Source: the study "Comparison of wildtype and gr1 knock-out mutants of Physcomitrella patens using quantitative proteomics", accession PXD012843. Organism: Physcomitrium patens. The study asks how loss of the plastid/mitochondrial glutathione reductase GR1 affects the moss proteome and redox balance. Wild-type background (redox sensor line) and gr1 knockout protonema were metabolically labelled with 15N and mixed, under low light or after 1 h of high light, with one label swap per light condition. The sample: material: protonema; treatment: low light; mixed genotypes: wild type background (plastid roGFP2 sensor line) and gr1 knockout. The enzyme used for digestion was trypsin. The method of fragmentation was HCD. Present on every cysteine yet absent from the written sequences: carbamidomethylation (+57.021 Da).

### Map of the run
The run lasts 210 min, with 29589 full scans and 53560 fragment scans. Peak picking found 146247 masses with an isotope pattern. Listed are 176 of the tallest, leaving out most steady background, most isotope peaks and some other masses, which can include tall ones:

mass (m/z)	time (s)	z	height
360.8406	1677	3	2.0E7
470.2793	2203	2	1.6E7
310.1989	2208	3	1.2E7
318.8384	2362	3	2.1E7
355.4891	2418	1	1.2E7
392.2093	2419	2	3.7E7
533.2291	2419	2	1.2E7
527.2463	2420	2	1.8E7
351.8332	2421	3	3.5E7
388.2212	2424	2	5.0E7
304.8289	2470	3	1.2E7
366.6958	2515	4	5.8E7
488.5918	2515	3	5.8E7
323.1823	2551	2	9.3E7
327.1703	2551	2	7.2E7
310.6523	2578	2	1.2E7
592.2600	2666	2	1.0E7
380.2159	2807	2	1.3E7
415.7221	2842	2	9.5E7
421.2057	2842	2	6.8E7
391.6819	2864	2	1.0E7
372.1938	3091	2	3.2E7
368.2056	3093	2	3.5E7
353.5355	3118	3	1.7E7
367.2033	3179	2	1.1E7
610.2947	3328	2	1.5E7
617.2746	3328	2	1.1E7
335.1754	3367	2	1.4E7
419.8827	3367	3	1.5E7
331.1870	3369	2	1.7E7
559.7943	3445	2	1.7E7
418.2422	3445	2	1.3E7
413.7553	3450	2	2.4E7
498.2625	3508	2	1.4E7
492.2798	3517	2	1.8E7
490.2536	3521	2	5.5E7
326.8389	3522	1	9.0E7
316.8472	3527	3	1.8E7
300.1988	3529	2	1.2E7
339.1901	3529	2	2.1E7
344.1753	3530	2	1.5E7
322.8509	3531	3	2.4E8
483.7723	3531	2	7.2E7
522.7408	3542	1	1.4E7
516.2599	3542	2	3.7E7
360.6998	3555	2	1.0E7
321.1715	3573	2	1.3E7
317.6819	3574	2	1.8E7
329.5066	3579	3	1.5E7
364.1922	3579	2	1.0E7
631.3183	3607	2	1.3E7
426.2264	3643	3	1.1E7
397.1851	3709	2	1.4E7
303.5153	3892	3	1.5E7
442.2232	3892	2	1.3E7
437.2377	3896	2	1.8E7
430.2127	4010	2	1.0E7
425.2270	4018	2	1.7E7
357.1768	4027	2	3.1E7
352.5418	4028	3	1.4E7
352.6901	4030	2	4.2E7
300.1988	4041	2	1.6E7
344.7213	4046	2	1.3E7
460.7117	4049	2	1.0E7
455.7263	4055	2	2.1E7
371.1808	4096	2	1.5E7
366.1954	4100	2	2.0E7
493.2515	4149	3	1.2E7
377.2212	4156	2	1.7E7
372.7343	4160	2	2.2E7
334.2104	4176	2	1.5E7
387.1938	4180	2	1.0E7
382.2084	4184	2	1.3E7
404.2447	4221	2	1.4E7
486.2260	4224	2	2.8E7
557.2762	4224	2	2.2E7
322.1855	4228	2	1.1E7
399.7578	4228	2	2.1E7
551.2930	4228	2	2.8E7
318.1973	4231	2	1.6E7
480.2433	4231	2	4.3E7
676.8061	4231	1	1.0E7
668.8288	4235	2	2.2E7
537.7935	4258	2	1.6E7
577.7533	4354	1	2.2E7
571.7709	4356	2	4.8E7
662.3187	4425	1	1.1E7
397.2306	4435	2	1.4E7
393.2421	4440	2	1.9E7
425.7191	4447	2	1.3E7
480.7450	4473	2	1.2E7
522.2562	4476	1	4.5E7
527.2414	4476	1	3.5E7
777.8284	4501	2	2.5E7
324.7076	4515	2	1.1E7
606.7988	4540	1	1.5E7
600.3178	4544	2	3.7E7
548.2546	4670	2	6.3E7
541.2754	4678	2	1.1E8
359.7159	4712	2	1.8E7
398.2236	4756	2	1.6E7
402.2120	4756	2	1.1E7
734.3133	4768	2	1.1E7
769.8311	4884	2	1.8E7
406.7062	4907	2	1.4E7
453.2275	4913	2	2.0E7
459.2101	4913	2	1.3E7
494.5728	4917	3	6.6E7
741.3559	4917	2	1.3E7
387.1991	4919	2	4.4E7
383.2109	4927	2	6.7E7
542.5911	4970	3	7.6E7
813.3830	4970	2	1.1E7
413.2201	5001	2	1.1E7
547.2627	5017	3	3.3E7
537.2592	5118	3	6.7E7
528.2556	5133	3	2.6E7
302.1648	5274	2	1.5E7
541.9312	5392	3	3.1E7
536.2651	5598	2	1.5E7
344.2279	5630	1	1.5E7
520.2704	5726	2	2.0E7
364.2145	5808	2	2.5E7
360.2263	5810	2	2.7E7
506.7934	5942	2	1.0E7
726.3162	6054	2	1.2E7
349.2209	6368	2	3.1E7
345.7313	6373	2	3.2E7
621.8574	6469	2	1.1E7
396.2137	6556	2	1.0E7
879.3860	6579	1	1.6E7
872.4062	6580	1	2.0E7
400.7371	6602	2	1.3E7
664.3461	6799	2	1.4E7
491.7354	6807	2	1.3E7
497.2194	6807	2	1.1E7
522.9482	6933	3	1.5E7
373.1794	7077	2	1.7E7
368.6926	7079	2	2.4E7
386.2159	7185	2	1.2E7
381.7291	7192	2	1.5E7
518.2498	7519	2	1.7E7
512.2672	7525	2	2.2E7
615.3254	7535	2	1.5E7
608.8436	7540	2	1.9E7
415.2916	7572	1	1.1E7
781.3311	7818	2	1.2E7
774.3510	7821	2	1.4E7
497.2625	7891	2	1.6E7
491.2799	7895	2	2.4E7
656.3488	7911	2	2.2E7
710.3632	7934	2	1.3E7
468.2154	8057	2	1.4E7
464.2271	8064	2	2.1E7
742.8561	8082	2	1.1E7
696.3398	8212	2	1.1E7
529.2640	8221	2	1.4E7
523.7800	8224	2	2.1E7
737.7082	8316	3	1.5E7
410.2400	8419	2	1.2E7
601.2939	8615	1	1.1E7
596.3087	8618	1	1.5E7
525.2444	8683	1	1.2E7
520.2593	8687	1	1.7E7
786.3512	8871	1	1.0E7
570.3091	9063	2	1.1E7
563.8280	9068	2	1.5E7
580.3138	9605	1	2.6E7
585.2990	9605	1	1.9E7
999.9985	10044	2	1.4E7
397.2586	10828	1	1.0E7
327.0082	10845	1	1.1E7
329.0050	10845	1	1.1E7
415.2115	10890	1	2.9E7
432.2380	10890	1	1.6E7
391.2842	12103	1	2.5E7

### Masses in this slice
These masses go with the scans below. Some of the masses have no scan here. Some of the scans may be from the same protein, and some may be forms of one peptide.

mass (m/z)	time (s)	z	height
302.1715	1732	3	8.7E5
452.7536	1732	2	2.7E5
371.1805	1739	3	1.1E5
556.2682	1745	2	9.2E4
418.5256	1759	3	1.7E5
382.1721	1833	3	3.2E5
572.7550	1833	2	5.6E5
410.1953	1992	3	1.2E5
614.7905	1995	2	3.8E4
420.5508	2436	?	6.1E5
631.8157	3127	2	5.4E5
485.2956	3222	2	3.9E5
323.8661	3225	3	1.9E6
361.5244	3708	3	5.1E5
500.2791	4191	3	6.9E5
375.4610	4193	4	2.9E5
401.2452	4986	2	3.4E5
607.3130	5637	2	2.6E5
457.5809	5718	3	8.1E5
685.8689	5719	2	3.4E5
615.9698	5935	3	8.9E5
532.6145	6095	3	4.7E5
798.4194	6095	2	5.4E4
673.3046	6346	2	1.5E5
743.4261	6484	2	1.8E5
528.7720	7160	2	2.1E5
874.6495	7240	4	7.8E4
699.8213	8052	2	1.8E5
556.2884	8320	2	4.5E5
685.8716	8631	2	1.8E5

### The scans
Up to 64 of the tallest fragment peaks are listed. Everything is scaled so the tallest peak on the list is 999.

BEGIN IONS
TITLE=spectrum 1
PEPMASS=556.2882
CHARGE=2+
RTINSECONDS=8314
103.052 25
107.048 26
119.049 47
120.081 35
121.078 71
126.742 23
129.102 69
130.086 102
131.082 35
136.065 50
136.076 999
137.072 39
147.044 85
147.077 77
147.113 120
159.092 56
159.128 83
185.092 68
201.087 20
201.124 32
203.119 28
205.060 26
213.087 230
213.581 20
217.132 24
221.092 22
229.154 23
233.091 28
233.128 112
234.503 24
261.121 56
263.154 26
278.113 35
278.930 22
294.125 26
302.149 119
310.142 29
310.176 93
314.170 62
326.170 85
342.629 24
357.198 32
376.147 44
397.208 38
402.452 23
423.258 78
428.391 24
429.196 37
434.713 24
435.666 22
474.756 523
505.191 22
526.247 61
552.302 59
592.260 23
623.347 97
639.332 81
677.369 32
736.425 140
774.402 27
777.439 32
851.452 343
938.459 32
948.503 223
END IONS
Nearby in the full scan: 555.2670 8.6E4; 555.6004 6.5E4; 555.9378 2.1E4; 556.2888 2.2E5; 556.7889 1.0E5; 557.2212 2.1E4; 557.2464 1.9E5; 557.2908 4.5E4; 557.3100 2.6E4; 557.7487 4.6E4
Peak identities: 129.102: y1-H2O | 130.086: y1-NH3 | 136.076: immonium Y | 147.113: y1 | 185.092: int. PD-CO | 201.087: int. AE | 213.087: int. PD | 233.128: a2 | 261.121: b2 | 310.176: y2 | 314.170: int. LAE | 326.170: int. PDL | 376.147: b3 | 397.208: int. PDLA | 423.258: y3 | 429.196: int. DLAE | 474.756: y8++ | 526.247: int. PDLAE | 552.302: y4 | 623.347: y5 | 639.332: int. PDLAEL | 736.425: y6 | 851.452: y7 | 948.503: y8
Sequence: YPDLAELYK
Probability: 99%

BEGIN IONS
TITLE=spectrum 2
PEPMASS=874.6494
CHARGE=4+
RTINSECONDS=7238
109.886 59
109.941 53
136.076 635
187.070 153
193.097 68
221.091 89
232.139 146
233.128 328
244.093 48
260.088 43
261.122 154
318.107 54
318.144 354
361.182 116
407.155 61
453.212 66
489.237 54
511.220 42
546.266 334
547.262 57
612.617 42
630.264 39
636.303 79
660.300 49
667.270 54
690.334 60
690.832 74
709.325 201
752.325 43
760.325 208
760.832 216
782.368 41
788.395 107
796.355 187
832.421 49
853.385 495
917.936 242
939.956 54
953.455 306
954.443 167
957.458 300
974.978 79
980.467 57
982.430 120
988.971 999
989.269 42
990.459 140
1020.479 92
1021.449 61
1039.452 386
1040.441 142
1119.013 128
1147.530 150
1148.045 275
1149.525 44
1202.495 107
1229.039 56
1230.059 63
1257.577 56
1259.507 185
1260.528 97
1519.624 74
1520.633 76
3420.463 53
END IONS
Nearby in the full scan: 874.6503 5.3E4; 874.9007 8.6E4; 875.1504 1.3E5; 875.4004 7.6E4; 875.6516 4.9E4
Peak identities: 136.076: immonium Y | 187.070: int. DA | 193.097: a2 | 221.091: b2 | 232.139: y2 | 233.128: int. PY-CO | 244.093: int. GDA | 260.088: int. SGD | 261.122: int. PY | 318.144: int. PYG | 361.182: y3 | 407.155: int. GYGE | 489.237: y4 | 511.220: y10-H2O++ | 546.266: y5 | 630.264: y12++ | 667.270: int. PYGYGE | 690.334: b12++ | 690.832: b12++ M+1 | 709.325: y6 | 760.325: y14++ | 760.832: y14++ M+1 | 788.395: b14++ | 796.355: y7 | 853.385: y8 | 917.936: b17++ | 953.455: b18++ | 957.458: b8 | 980.467: b19-NH3++ | 982.430: y9 | 988.971: b19++ | 1021.449: y10-H2O | 1039.452: y10 | 1119.013: b21++ | 1147.530: b22++ | 1202.495: y11 | 1257.577: b24++ | 1259.507: y12 | 1519.624: y14 | 1520.633: y14 M+1
Sequence: YGSNLEHRPPPMPVSGDAAPYGYGEGSYGQEGR
Probability: 99%

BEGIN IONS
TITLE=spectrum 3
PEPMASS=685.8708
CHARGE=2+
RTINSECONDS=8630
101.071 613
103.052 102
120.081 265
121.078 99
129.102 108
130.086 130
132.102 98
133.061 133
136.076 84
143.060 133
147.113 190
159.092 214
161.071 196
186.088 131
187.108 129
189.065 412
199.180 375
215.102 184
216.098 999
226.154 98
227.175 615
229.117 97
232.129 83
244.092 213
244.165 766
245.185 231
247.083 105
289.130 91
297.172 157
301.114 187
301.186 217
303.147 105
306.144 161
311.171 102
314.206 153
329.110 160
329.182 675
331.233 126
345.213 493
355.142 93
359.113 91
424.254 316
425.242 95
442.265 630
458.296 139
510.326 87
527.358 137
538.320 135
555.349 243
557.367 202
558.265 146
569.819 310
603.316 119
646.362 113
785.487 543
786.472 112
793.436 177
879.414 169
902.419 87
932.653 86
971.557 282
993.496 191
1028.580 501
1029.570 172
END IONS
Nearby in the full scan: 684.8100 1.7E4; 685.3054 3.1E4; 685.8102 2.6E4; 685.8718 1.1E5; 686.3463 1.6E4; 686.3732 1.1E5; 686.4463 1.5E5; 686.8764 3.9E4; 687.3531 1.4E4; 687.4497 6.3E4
Peak identities: 101.071: immonium Q | 129.102: y1-H2O | 130.086: y1-NH3 | 147.113: y1 | 159.092: immonium W | 187.108: a2 | 215.102: b2 | 226.154: y2-H2O | 244.165: y2 | 301.114: int. DQG | 314.206: int. VIT | 345.213: y3 | 458.296: y4 | 557.367: y5 | 569.819: y10-H2O++ | 785.487: y7 | 971.557: y8 | 1028.580: y9
Sequence: VDQGWVEVITPK
Probability: 99%

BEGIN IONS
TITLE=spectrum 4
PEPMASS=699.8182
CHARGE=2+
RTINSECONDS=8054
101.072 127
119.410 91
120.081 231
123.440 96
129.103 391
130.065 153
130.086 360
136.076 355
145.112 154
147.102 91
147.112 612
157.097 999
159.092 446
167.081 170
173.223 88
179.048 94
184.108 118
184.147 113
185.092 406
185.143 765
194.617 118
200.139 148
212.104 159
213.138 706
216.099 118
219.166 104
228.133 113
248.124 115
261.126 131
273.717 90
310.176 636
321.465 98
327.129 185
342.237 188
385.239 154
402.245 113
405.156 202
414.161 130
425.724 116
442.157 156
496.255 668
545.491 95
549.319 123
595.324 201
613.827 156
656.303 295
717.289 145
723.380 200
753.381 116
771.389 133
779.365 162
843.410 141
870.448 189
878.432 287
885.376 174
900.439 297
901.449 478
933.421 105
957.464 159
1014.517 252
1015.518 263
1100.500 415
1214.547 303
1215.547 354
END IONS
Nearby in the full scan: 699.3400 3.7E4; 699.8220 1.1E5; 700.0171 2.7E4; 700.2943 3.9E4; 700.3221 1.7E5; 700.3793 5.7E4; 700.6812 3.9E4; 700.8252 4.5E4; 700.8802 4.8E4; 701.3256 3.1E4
Peak identities: 101.072: immonium Q | 120.081: immonium F | 129.103: y1-H2O | 130.086: y1-NH3 | 136.076: immonium Y | 147.112: y1 | 157.097: a2 | 159.092: immonium W | 167.081: b2-H2O | 184.108: int. PN-CO | 185.092: b2 | 200.139: int. QV-CO | 212.104: int. PN | 228.133: int. QV | 310.176: y2 | 327.129: int. PND | 414.161: b4 | 442.157: int. PNDD | 496.255: y3 | 595.324: y4 | 656.303: y10++ | 723.380: y5 | 870.448: y6 | 885.376: b8-H2O | 1100.500: y8 | 1214.547: y9 | 1215.547: y9 M+1
Sequence: SPNDDFQVWYK
Probability: 99%

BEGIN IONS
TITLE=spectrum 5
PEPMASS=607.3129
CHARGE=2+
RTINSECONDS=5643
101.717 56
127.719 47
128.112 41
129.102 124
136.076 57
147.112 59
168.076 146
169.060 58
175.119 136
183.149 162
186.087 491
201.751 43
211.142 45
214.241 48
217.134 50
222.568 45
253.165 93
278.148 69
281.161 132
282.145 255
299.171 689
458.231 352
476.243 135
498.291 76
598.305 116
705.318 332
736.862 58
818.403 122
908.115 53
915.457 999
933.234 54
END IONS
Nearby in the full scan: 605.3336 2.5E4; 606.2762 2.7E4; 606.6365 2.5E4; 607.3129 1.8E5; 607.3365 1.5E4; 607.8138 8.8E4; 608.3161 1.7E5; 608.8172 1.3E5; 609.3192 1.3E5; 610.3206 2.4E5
Peak identities: 168.076: b2-H2O | 169.060: b2-NH3 | 175.119: y1 | 183.149: int. IP-CO | 186.087: b2 | 211.142: int. IP | 281.161: b3-H2O | 282.145: b3-NH3 | 299.171: b3 | 458.231: y9++ | 476.243: y4 | 598.305: p-H2O++ | 705.318: y7 | 818.403: y8 | 915.457: y9
Sequence: QGIPLGGDSVDR
Probability: 99%

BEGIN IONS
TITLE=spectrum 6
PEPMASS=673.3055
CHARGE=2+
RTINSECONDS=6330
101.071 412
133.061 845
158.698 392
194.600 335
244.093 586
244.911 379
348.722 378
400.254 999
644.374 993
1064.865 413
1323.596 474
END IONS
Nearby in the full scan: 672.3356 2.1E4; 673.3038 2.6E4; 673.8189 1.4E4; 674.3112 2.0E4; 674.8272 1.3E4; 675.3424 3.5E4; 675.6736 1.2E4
Peak identities: 101.071: immonium Q | 244.093: b2 | 400.254: y4 | 644.374: y6
Sequence: DQGDNGDPFPGVK
Probability: 90%

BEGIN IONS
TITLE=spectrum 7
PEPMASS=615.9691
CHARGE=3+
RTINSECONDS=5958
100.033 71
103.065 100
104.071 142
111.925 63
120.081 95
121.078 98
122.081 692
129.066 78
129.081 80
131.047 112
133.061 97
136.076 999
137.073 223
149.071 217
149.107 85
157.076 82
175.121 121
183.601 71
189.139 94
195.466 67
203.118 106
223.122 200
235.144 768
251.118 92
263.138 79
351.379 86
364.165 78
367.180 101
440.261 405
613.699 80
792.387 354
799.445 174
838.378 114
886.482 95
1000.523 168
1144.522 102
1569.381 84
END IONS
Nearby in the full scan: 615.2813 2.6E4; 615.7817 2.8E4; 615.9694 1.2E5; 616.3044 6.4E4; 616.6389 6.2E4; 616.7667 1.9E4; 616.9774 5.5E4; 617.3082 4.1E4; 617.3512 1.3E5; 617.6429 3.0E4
Peak identities: 136.076: immonium Y | 175.121: y1 | 235.144: a2 | 263.138: b2 | 440.261: y4 | 792.387: y14++ | 799.445: y7 | 886.482: y8 | 1000.523: y9 | 1144.522: b10
Sequence: YVGPEYHNSPYVPAPR
Probability: 90%

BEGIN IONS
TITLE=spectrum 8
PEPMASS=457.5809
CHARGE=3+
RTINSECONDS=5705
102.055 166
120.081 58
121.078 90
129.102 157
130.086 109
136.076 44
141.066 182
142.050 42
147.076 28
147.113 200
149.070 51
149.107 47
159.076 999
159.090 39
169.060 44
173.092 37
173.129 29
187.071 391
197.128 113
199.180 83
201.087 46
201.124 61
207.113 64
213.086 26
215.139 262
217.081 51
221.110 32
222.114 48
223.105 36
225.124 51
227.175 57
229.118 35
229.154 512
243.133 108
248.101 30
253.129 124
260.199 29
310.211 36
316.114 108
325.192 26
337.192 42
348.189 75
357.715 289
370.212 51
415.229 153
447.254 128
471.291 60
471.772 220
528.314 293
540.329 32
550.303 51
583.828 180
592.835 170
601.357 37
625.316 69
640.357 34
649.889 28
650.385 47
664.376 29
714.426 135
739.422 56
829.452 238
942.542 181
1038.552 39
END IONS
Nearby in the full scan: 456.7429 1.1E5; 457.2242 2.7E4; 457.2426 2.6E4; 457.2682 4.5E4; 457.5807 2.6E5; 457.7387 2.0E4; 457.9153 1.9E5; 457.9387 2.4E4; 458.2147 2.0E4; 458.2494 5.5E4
Peak identities: 102.055: immonium E | 129.102: y1-H2O | 130.086: y1-NH3 | 147.113: y1 | 159.076: a2 | 169.060: b2-H2O | 173.092: int. AE-CO | 187.071: b2 | 199.180: int. LL-CO | 201.087: int. AE | 201.124: int. LD-CO | 215.139: int. EL-CO | 225.124: int. EL-H2O | 227.175: int. LL | 229.118: int. LD | 243.133: int. EL | 260.199: y2 | 316.114: b3 | 357.715: y6++ | 415.229: y7++ | 471.291: y4 | 471.772: y8++ | 528.314: y9++ | 583.828: y10-H2O++ | 592.835: y10++ | 714.426: y6 | 829.452: y7 | 942.542: y8
Sequence: DAELLDSRPNIK
Probability: 99%

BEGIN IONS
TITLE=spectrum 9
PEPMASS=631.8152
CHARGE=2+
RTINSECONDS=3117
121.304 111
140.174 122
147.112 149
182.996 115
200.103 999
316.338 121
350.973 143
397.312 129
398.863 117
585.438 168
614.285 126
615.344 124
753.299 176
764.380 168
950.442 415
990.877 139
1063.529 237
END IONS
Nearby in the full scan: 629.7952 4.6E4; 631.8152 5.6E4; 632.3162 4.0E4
Peak identities: 147.112: y1 | 200.103: b2 | 764.380: y8 | 950.442: y10 | 1063.529: y11
Sequence: AQIGEGSTSDVAK
Probability: 90%

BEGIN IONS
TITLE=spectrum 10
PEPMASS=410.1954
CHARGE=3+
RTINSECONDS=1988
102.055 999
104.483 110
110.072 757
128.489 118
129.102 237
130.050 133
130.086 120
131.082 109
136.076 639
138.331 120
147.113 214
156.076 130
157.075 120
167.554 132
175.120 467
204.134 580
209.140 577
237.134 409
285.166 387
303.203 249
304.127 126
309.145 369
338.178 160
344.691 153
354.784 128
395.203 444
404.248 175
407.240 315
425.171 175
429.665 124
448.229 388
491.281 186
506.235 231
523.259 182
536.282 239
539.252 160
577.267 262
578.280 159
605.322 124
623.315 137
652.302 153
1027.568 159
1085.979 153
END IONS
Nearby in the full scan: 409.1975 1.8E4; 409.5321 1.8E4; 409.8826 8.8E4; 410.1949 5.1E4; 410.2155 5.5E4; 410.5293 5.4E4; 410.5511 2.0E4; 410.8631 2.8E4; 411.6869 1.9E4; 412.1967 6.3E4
Peak identities: 102.055: immonium E | 136.076: immonium Y | 175.120: y1 | 285.166: b3 | 338.178: y2 | 395.203: y3 | 448.229: b4 | 506.235: y4-NH3 | 523.259: y4 | 577.267: b5 | 652.302: y5
Sequence: RGAYEEQGYR
Probability: 99%

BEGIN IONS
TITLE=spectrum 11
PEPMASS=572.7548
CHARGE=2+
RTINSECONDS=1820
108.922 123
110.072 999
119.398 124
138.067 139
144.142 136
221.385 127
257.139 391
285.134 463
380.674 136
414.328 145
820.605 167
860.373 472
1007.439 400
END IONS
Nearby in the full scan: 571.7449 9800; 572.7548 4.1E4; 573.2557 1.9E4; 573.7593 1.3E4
Peak identities: 110.072: immonium H | 257.139: a2 | 285.134: b2 | 860.373: y7 | 1007.439: y8
Sequence: HFSDEEQPR
Probability: 90%

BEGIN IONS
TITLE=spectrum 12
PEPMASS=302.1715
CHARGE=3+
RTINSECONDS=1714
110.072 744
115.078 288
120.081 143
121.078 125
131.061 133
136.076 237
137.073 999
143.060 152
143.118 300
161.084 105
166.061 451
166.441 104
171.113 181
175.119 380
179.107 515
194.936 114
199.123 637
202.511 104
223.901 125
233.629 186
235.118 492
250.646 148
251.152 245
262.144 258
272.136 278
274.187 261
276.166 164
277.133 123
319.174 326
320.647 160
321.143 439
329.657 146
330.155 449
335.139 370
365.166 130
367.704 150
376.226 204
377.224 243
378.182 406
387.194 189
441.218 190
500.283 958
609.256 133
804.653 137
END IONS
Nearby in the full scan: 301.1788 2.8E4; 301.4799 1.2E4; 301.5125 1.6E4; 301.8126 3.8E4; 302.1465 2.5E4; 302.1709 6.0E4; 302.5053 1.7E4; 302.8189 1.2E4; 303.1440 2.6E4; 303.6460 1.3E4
Peak identities: 110.072: immonium H | 143.118: a2 | 171.113: b2 | 175.119: y1 | 250.646: y4++ | 274.187: y2 | 319.174: y5++ | 367.704: y6++ | 500.283: y4
Sequence: VAPHPEVR
Probability: 99%

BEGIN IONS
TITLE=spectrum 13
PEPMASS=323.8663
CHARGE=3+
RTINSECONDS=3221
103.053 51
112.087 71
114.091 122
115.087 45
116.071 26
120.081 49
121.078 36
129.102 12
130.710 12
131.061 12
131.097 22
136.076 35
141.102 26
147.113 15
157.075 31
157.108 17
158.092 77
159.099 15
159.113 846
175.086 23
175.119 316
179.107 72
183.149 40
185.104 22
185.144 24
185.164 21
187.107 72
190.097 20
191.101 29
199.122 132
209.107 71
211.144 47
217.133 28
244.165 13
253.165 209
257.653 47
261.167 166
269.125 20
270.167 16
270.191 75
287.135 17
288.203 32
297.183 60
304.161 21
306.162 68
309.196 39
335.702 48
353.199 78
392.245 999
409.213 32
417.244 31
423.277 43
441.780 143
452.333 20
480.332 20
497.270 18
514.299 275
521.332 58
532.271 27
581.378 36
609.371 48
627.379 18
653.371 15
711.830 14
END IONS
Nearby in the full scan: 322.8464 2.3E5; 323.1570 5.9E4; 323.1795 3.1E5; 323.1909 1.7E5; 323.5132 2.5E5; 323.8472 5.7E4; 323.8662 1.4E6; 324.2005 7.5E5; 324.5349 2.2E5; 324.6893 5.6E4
Peak identities: 112.087: immonium R-NH3 | 157.108: y1-H2O | 158.092: y1-NH3 | 159.113: a2 | 175.119: y1 | 183.149: int. PI-CO | 187.107: b2 | 211.144: int. PI | 257.653: y4++ | 270.191: int. LR | 287.135: y2-NH3 | 304.161: y2 | 335.702: y5++ | 392.245: y6++ | 417.244: y3 | 441.780: y7++ | 480.332: int. LRPI | 497.270: y4-NH3 | 514.299: y4 | 653.371: y5-NH3
Sequence: SVLRPIER
Probability: 99%

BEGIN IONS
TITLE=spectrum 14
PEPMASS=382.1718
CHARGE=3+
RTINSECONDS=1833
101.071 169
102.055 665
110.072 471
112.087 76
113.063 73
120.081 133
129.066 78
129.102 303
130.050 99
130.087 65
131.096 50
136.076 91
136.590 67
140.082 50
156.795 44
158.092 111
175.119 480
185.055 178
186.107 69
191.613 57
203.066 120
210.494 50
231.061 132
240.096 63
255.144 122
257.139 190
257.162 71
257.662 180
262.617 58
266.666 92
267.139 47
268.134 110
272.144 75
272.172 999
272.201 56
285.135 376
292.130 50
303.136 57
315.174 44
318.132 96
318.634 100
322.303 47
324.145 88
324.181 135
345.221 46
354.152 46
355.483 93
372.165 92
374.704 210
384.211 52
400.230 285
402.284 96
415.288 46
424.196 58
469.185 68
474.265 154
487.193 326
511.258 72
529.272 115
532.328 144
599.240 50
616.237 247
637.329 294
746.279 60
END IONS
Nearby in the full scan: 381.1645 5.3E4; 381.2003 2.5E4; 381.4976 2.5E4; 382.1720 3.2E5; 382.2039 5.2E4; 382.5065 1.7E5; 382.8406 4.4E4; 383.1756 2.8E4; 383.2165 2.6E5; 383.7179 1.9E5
Peak identities: 101.071: immonium Q | 102.055: immonium E | 110.072: immonium H | 112.087: immonium R-NH3 | 120.081: immonium F | 136.590: y2++ | 158.092: y1-NH3 | 175.119: y1 | 185.055: int. SD-H2O | 203.066: int. SD | 255.144: y2-NH3 | 257.139: a2 | 272.172: y2 | 285.135: b2 | 354.152: b3-H2O | 372.165: b3 | 400.230: y3 | 469.185: b4-H2O | 487.193: b4 | 511.258: y4-H2O | 529.272: y4 | 616.237: b5
Sequence: HFSDEEQPR
Probability: 99%

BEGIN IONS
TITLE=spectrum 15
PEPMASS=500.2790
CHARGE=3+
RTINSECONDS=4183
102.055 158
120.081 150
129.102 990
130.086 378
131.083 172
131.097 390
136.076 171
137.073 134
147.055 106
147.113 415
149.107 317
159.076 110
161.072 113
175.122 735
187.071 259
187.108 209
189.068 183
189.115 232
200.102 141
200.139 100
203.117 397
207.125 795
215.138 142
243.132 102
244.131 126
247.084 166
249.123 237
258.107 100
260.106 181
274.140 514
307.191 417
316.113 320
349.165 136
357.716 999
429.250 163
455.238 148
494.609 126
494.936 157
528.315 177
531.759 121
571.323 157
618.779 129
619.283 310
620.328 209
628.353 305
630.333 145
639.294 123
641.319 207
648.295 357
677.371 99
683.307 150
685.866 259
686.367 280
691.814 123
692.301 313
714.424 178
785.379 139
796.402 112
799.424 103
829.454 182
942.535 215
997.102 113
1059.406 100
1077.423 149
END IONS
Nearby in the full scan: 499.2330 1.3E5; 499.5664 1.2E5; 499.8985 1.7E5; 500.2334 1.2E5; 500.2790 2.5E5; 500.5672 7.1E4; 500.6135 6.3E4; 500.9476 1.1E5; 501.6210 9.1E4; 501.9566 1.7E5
Compared with scan 8, this peptide measures about 128.09 Da heavier. Recurring here: that scan's y1, y6, y6++, y7, y8 and y9++.
Peak identities: 102.055: immonium E | 129.102: y1-H2O | 130.086: y1-NH3 | 147.113: y1 | 244.131: b2 | 316.113: int. DAE | 357.716: y6++ | 455.238: int. SRPN | 494.609: p-NH3+++ | 528.315: y9++ | 628.353: y11++ | 685.866: y12++ | 686.367: y12++ M+1 | 714.424: y6 | 829.454: y7 | 942.535: y8
Sequence: KDAELLDSRPNIK
Probability: 99%

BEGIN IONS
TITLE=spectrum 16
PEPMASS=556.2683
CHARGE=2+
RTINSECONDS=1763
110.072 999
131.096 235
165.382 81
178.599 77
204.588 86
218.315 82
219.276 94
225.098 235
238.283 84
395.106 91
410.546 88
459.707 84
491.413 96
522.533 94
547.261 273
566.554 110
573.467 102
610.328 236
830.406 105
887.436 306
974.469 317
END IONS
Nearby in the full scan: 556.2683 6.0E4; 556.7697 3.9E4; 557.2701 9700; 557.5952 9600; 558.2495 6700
Peak identities: 110.072: immonium H | 225.098: b2 | 547.261: p-H2O++ | 610.328: y6 | 830.406: y8 | 887.436: y9 | 974.469: y10
Sequence: HSGGYPPSGPR
Probability: 90%

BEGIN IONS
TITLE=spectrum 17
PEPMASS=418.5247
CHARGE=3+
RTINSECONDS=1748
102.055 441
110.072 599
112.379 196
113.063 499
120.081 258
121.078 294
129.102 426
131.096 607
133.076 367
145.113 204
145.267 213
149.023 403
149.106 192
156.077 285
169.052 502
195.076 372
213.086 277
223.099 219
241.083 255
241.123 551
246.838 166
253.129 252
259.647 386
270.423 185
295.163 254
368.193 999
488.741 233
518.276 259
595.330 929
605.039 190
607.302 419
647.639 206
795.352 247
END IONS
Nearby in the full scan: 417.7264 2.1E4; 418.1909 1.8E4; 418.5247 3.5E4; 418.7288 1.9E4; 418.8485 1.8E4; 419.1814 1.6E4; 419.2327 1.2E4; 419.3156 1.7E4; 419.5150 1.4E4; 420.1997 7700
Peak identities: none
Sequence: no peptide assigned

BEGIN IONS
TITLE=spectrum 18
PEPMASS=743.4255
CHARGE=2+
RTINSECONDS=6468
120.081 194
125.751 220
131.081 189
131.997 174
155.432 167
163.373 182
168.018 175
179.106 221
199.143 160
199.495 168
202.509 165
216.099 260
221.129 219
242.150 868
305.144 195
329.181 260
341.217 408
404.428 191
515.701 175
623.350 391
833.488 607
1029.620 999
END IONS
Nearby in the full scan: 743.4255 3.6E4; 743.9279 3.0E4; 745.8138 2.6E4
Peak identities: 216.099: int. QS | 242.150: b2 | 329.181: b3 | 341.217: y3 | 623.350: y6 | 833.488: y8 | 1029.620: y10
Sequence: LQSQPVPLPGQPPK
Probability: 90%

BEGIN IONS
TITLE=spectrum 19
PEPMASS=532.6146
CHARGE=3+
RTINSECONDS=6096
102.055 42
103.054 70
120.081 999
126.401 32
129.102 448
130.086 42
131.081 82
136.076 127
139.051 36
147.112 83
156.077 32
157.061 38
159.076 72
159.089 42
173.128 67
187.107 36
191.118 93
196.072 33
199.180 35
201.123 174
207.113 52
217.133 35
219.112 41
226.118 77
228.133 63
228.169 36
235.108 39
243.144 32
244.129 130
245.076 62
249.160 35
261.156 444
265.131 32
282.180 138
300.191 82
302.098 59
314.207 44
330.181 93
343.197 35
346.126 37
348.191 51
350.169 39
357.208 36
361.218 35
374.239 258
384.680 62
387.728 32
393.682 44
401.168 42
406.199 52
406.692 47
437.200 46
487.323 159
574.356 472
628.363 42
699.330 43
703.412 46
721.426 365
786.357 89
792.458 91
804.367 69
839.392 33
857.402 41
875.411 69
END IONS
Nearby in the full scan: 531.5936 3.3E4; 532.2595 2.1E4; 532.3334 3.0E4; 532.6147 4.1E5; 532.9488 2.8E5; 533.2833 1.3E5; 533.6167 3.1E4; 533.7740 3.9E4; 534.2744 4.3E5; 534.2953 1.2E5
Peak identities: 102.055: immonium E | 120.081: immonium F | 129.102: y1-H2O | 130.086: y1-NH3 | 131.081: y2++ | 147.112: y1 | 159.076: int. TG | 173.128: int. SL-CO | 191.118: int. AF-CO | 201.123: int. SL | 207.113: int. FS-CO | 219.112: int. AF | 228.133: int. IN | 228.169: b2 | 235.108: int. FS | 243.144: y2-H2O | 244.129: y2-NH3 | 245.076: int. DE | 261.156: y2 | 314.207: int. SLI | 330.181: int. FSL-H2O | 343.197: b3 | 346.126: int. DET | 348.191: int. FSL | 350.169: b7-H2O++ | 357.208: y3-NH3 | 361.218: y6++ | 374.239: y3 | 387.728: y7-H2O++ | 393.682: b8-H2O++ | 487.323: y4 | 574.356: y5 | 699.330: b7-H2O | 703.412: y6-H2O | 721.426: y6 | 786.357: b8-H2O | 792.458: y7 | 804.367: b8 | 857.402: b9-H2O | 875.411: b9
Sequence: VKDETGSSAFSLINK
Probability: 99%

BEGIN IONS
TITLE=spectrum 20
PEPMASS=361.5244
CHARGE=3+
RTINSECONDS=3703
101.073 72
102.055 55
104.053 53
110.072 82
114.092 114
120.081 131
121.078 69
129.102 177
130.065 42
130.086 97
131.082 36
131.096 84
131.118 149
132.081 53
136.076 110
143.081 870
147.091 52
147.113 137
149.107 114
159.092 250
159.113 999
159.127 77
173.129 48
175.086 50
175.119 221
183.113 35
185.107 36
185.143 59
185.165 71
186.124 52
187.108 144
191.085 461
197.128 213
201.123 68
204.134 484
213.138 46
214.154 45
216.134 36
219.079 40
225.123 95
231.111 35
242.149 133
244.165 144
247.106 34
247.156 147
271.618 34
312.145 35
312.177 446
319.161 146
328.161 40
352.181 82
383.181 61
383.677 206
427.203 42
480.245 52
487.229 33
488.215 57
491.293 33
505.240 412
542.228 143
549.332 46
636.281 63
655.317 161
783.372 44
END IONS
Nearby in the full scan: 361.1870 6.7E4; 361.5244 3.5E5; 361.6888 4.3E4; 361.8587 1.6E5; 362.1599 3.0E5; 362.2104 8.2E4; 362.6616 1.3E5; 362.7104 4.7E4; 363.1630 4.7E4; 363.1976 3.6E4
Peak identities: 110.072: immonium H | 159.113: a2 | 175.119: y1 | 187.108: b2 | 271.618: y4++ | 312.177: y2 | 328.161: y5++ | 383.181: y6-H2O++ | 383.677: y6-NH3++ | 427.203: y3 | 542.228: y4 | 655.317: y5 | 783.372: y6
Sequence: SVIQIDDHR
Probability: 99%

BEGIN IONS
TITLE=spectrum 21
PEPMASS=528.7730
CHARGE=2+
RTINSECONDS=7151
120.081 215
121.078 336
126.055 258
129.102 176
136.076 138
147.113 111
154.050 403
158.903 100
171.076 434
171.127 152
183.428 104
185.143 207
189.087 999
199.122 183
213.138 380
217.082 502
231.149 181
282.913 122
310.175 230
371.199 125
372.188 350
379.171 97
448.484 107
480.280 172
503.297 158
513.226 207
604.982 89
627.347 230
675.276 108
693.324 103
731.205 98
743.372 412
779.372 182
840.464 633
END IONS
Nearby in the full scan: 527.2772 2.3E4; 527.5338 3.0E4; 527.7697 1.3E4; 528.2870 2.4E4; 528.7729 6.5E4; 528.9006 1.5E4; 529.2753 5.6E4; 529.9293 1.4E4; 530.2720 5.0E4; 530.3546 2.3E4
Peak identities: 120.081: immonium F | 129.102: y1-H2O | 136.076: immonium Y | 147.113: y1 | 189.087: a2 | 217.082: b2 | 310.175: y2 | 480.280: y4 | 627.347: y5 | 840.464: y8
Sequence: SEGGVFGLYK
Probability: 99%

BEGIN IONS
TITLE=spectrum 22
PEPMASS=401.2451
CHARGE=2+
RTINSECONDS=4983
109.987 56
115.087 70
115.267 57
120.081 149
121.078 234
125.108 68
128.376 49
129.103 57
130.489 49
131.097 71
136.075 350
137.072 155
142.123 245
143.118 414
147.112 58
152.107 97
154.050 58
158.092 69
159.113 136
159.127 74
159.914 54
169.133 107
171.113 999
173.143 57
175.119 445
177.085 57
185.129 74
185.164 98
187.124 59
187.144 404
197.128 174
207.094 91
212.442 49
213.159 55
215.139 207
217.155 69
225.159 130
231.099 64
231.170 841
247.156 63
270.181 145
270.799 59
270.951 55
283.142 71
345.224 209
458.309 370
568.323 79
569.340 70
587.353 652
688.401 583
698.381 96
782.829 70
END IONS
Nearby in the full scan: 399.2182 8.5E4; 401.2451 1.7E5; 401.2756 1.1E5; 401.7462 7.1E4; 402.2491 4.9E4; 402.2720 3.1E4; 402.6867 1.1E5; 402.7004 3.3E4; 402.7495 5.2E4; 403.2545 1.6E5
Peak identities: 158.092: y1-NH3 | 175.119: y1 | 187.144: a2 | 197.128: b2-H2O | 215.139: b2 | 345.224: y3 | 458.309: y4 | 569.340: y5-H2O | 587.353: y5 | 688.401: y6
Sequence: LTELGIR
Probability: 98%

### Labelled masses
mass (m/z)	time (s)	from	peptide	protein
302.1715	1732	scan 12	VAPHPEVR	Peptidase M6-like domain-containing protein (A0A7I4AJ60)
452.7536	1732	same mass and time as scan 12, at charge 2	VAPHPEVR	Peptidase M6-like domain-containing protein (A0A7I4AJ60)
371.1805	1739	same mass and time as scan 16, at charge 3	HSGGYPPSGPR	Uncharacterized protein (A0A7I4DE27)
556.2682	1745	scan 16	HSGGYPPSGPR	Uncharacterized protein (A0A7I4DE27)
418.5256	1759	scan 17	not assigned	-
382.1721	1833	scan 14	HFSDEEQPR	Uncharacterized protein (A0A7I4DE27)
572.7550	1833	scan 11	HFSDEEQPR	Uncharacterized protein (A0A7I4DE27)
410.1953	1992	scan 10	RGAYEEQGYR	Uncharacterized protein (A0A7I4DE27)
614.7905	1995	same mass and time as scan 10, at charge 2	RGAYEEQGYR	Uncharacterized protein (A0A7I4DE27)
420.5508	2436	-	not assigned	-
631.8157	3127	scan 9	AQIGEGSTSDVAK	Peptidase M6-like domain-containing protein (A0A7I4AJ60)
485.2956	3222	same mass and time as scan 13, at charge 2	SVLRPIER	Peptidase M6-like domain-containing protein (A0A7I4AJ60)
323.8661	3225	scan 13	SVLRPIER	Peptidase M6-like domain-containing protein (A0A7I4AJ60)
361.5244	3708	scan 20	SVIQIDDHR	Mitochondrial carnitine/acylcarnitine carrier-like protein (A0A2K1IRF6)
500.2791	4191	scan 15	KDAELLDSRPNIK	TCHQD5
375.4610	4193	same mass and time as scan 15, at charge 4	KDAELLDSRPNIK	TCHQD5
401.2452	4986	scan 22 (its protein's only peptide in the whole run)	LTELGIR	(S)-ureidoglycine aminohydrolase cupin domain-containing protein (A0A2K1K1S9) (rests on one peptide)
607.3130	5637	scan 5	QGIPLGGDSVDR	TCHQD5
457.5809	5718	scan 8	DAELLDSRPNIK	TCHQD5
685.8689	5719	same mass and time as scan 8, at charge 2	DAELLDSRPNIK	TCHQD5
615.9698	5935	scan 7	YVGPEYHNSPYVPAPR	Uncharacterized protein (A0A7I4DE27)
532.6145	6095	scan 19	VKDETGSSAFSLINK	Uncharacterized protein (A0A7I4DE27)
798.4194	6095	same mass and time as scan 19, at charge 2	VKDETGSSAFSLINK	Uncharacterized protein (A0A7I4DE27)
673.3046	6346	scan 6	DQGDNGDPFPGVK	Peptidase M6-like domain-containing protein (A0A7I4AJ60)
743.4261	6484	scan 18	LQSQPVPLPGQPPK	Mitochondrial carnitine/acylcarnitine carrier-like protein (A0A2K1IRF6)
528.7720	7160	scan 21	SEGGVFGLYK	Mitochondrial carnitine/acylcarnitine carrier-like protein (A0A2K1IRF6)
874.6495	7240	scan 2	YGSNLEHRPPPMPVSGDAAPYGYGEGSYGQEGR	Uncharacterized protein (A0A7I4DE27)
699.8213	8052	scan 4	SPNDDFQVWYK	Uncharacterized protein (A0A7I4DE27)
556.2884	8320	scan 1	YPDLAELYK	TCHQD5
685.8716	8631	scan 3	VDQGWVEVITPK	Peptidase M6-like domain-containing protein (A0A7I4AJ60)

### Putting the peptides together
- Scans 1, 5, 8 and 15: 4 peptides of TCHQD class glutathione S-transferase (TCHQD5, K9Y428). These scans cover residues 197-208, 255-263 and 330-342 of its 387 residues.
- Scans 2, 4, 7, 10, 11, 14, 16 and 19: 7 peptides of Uncharacterized protein (LOC112280399, A0A7I4DE27). These scans cover residues 28-106, 153-163 and 171-185 of its 293 residues.
- Scans 3, 6, 9, 12 and 13: 5 peptides of Peptidase M6-like domain-containing protein (LOC112290453, A0A7I4AJ60). These scans cover residues 72-79, 104-111, 361-372, 459-471 and 520-532 of its 538 residues.
- Scans 18, 20 and 21: 3 peptides of Mitochondrial carnitine/acylcarnitine carrier-like protein (LOC112274251, A0A2K1IRF6). These scans cover residues 33-46, 182-191 and 255-263 of its 316 residues.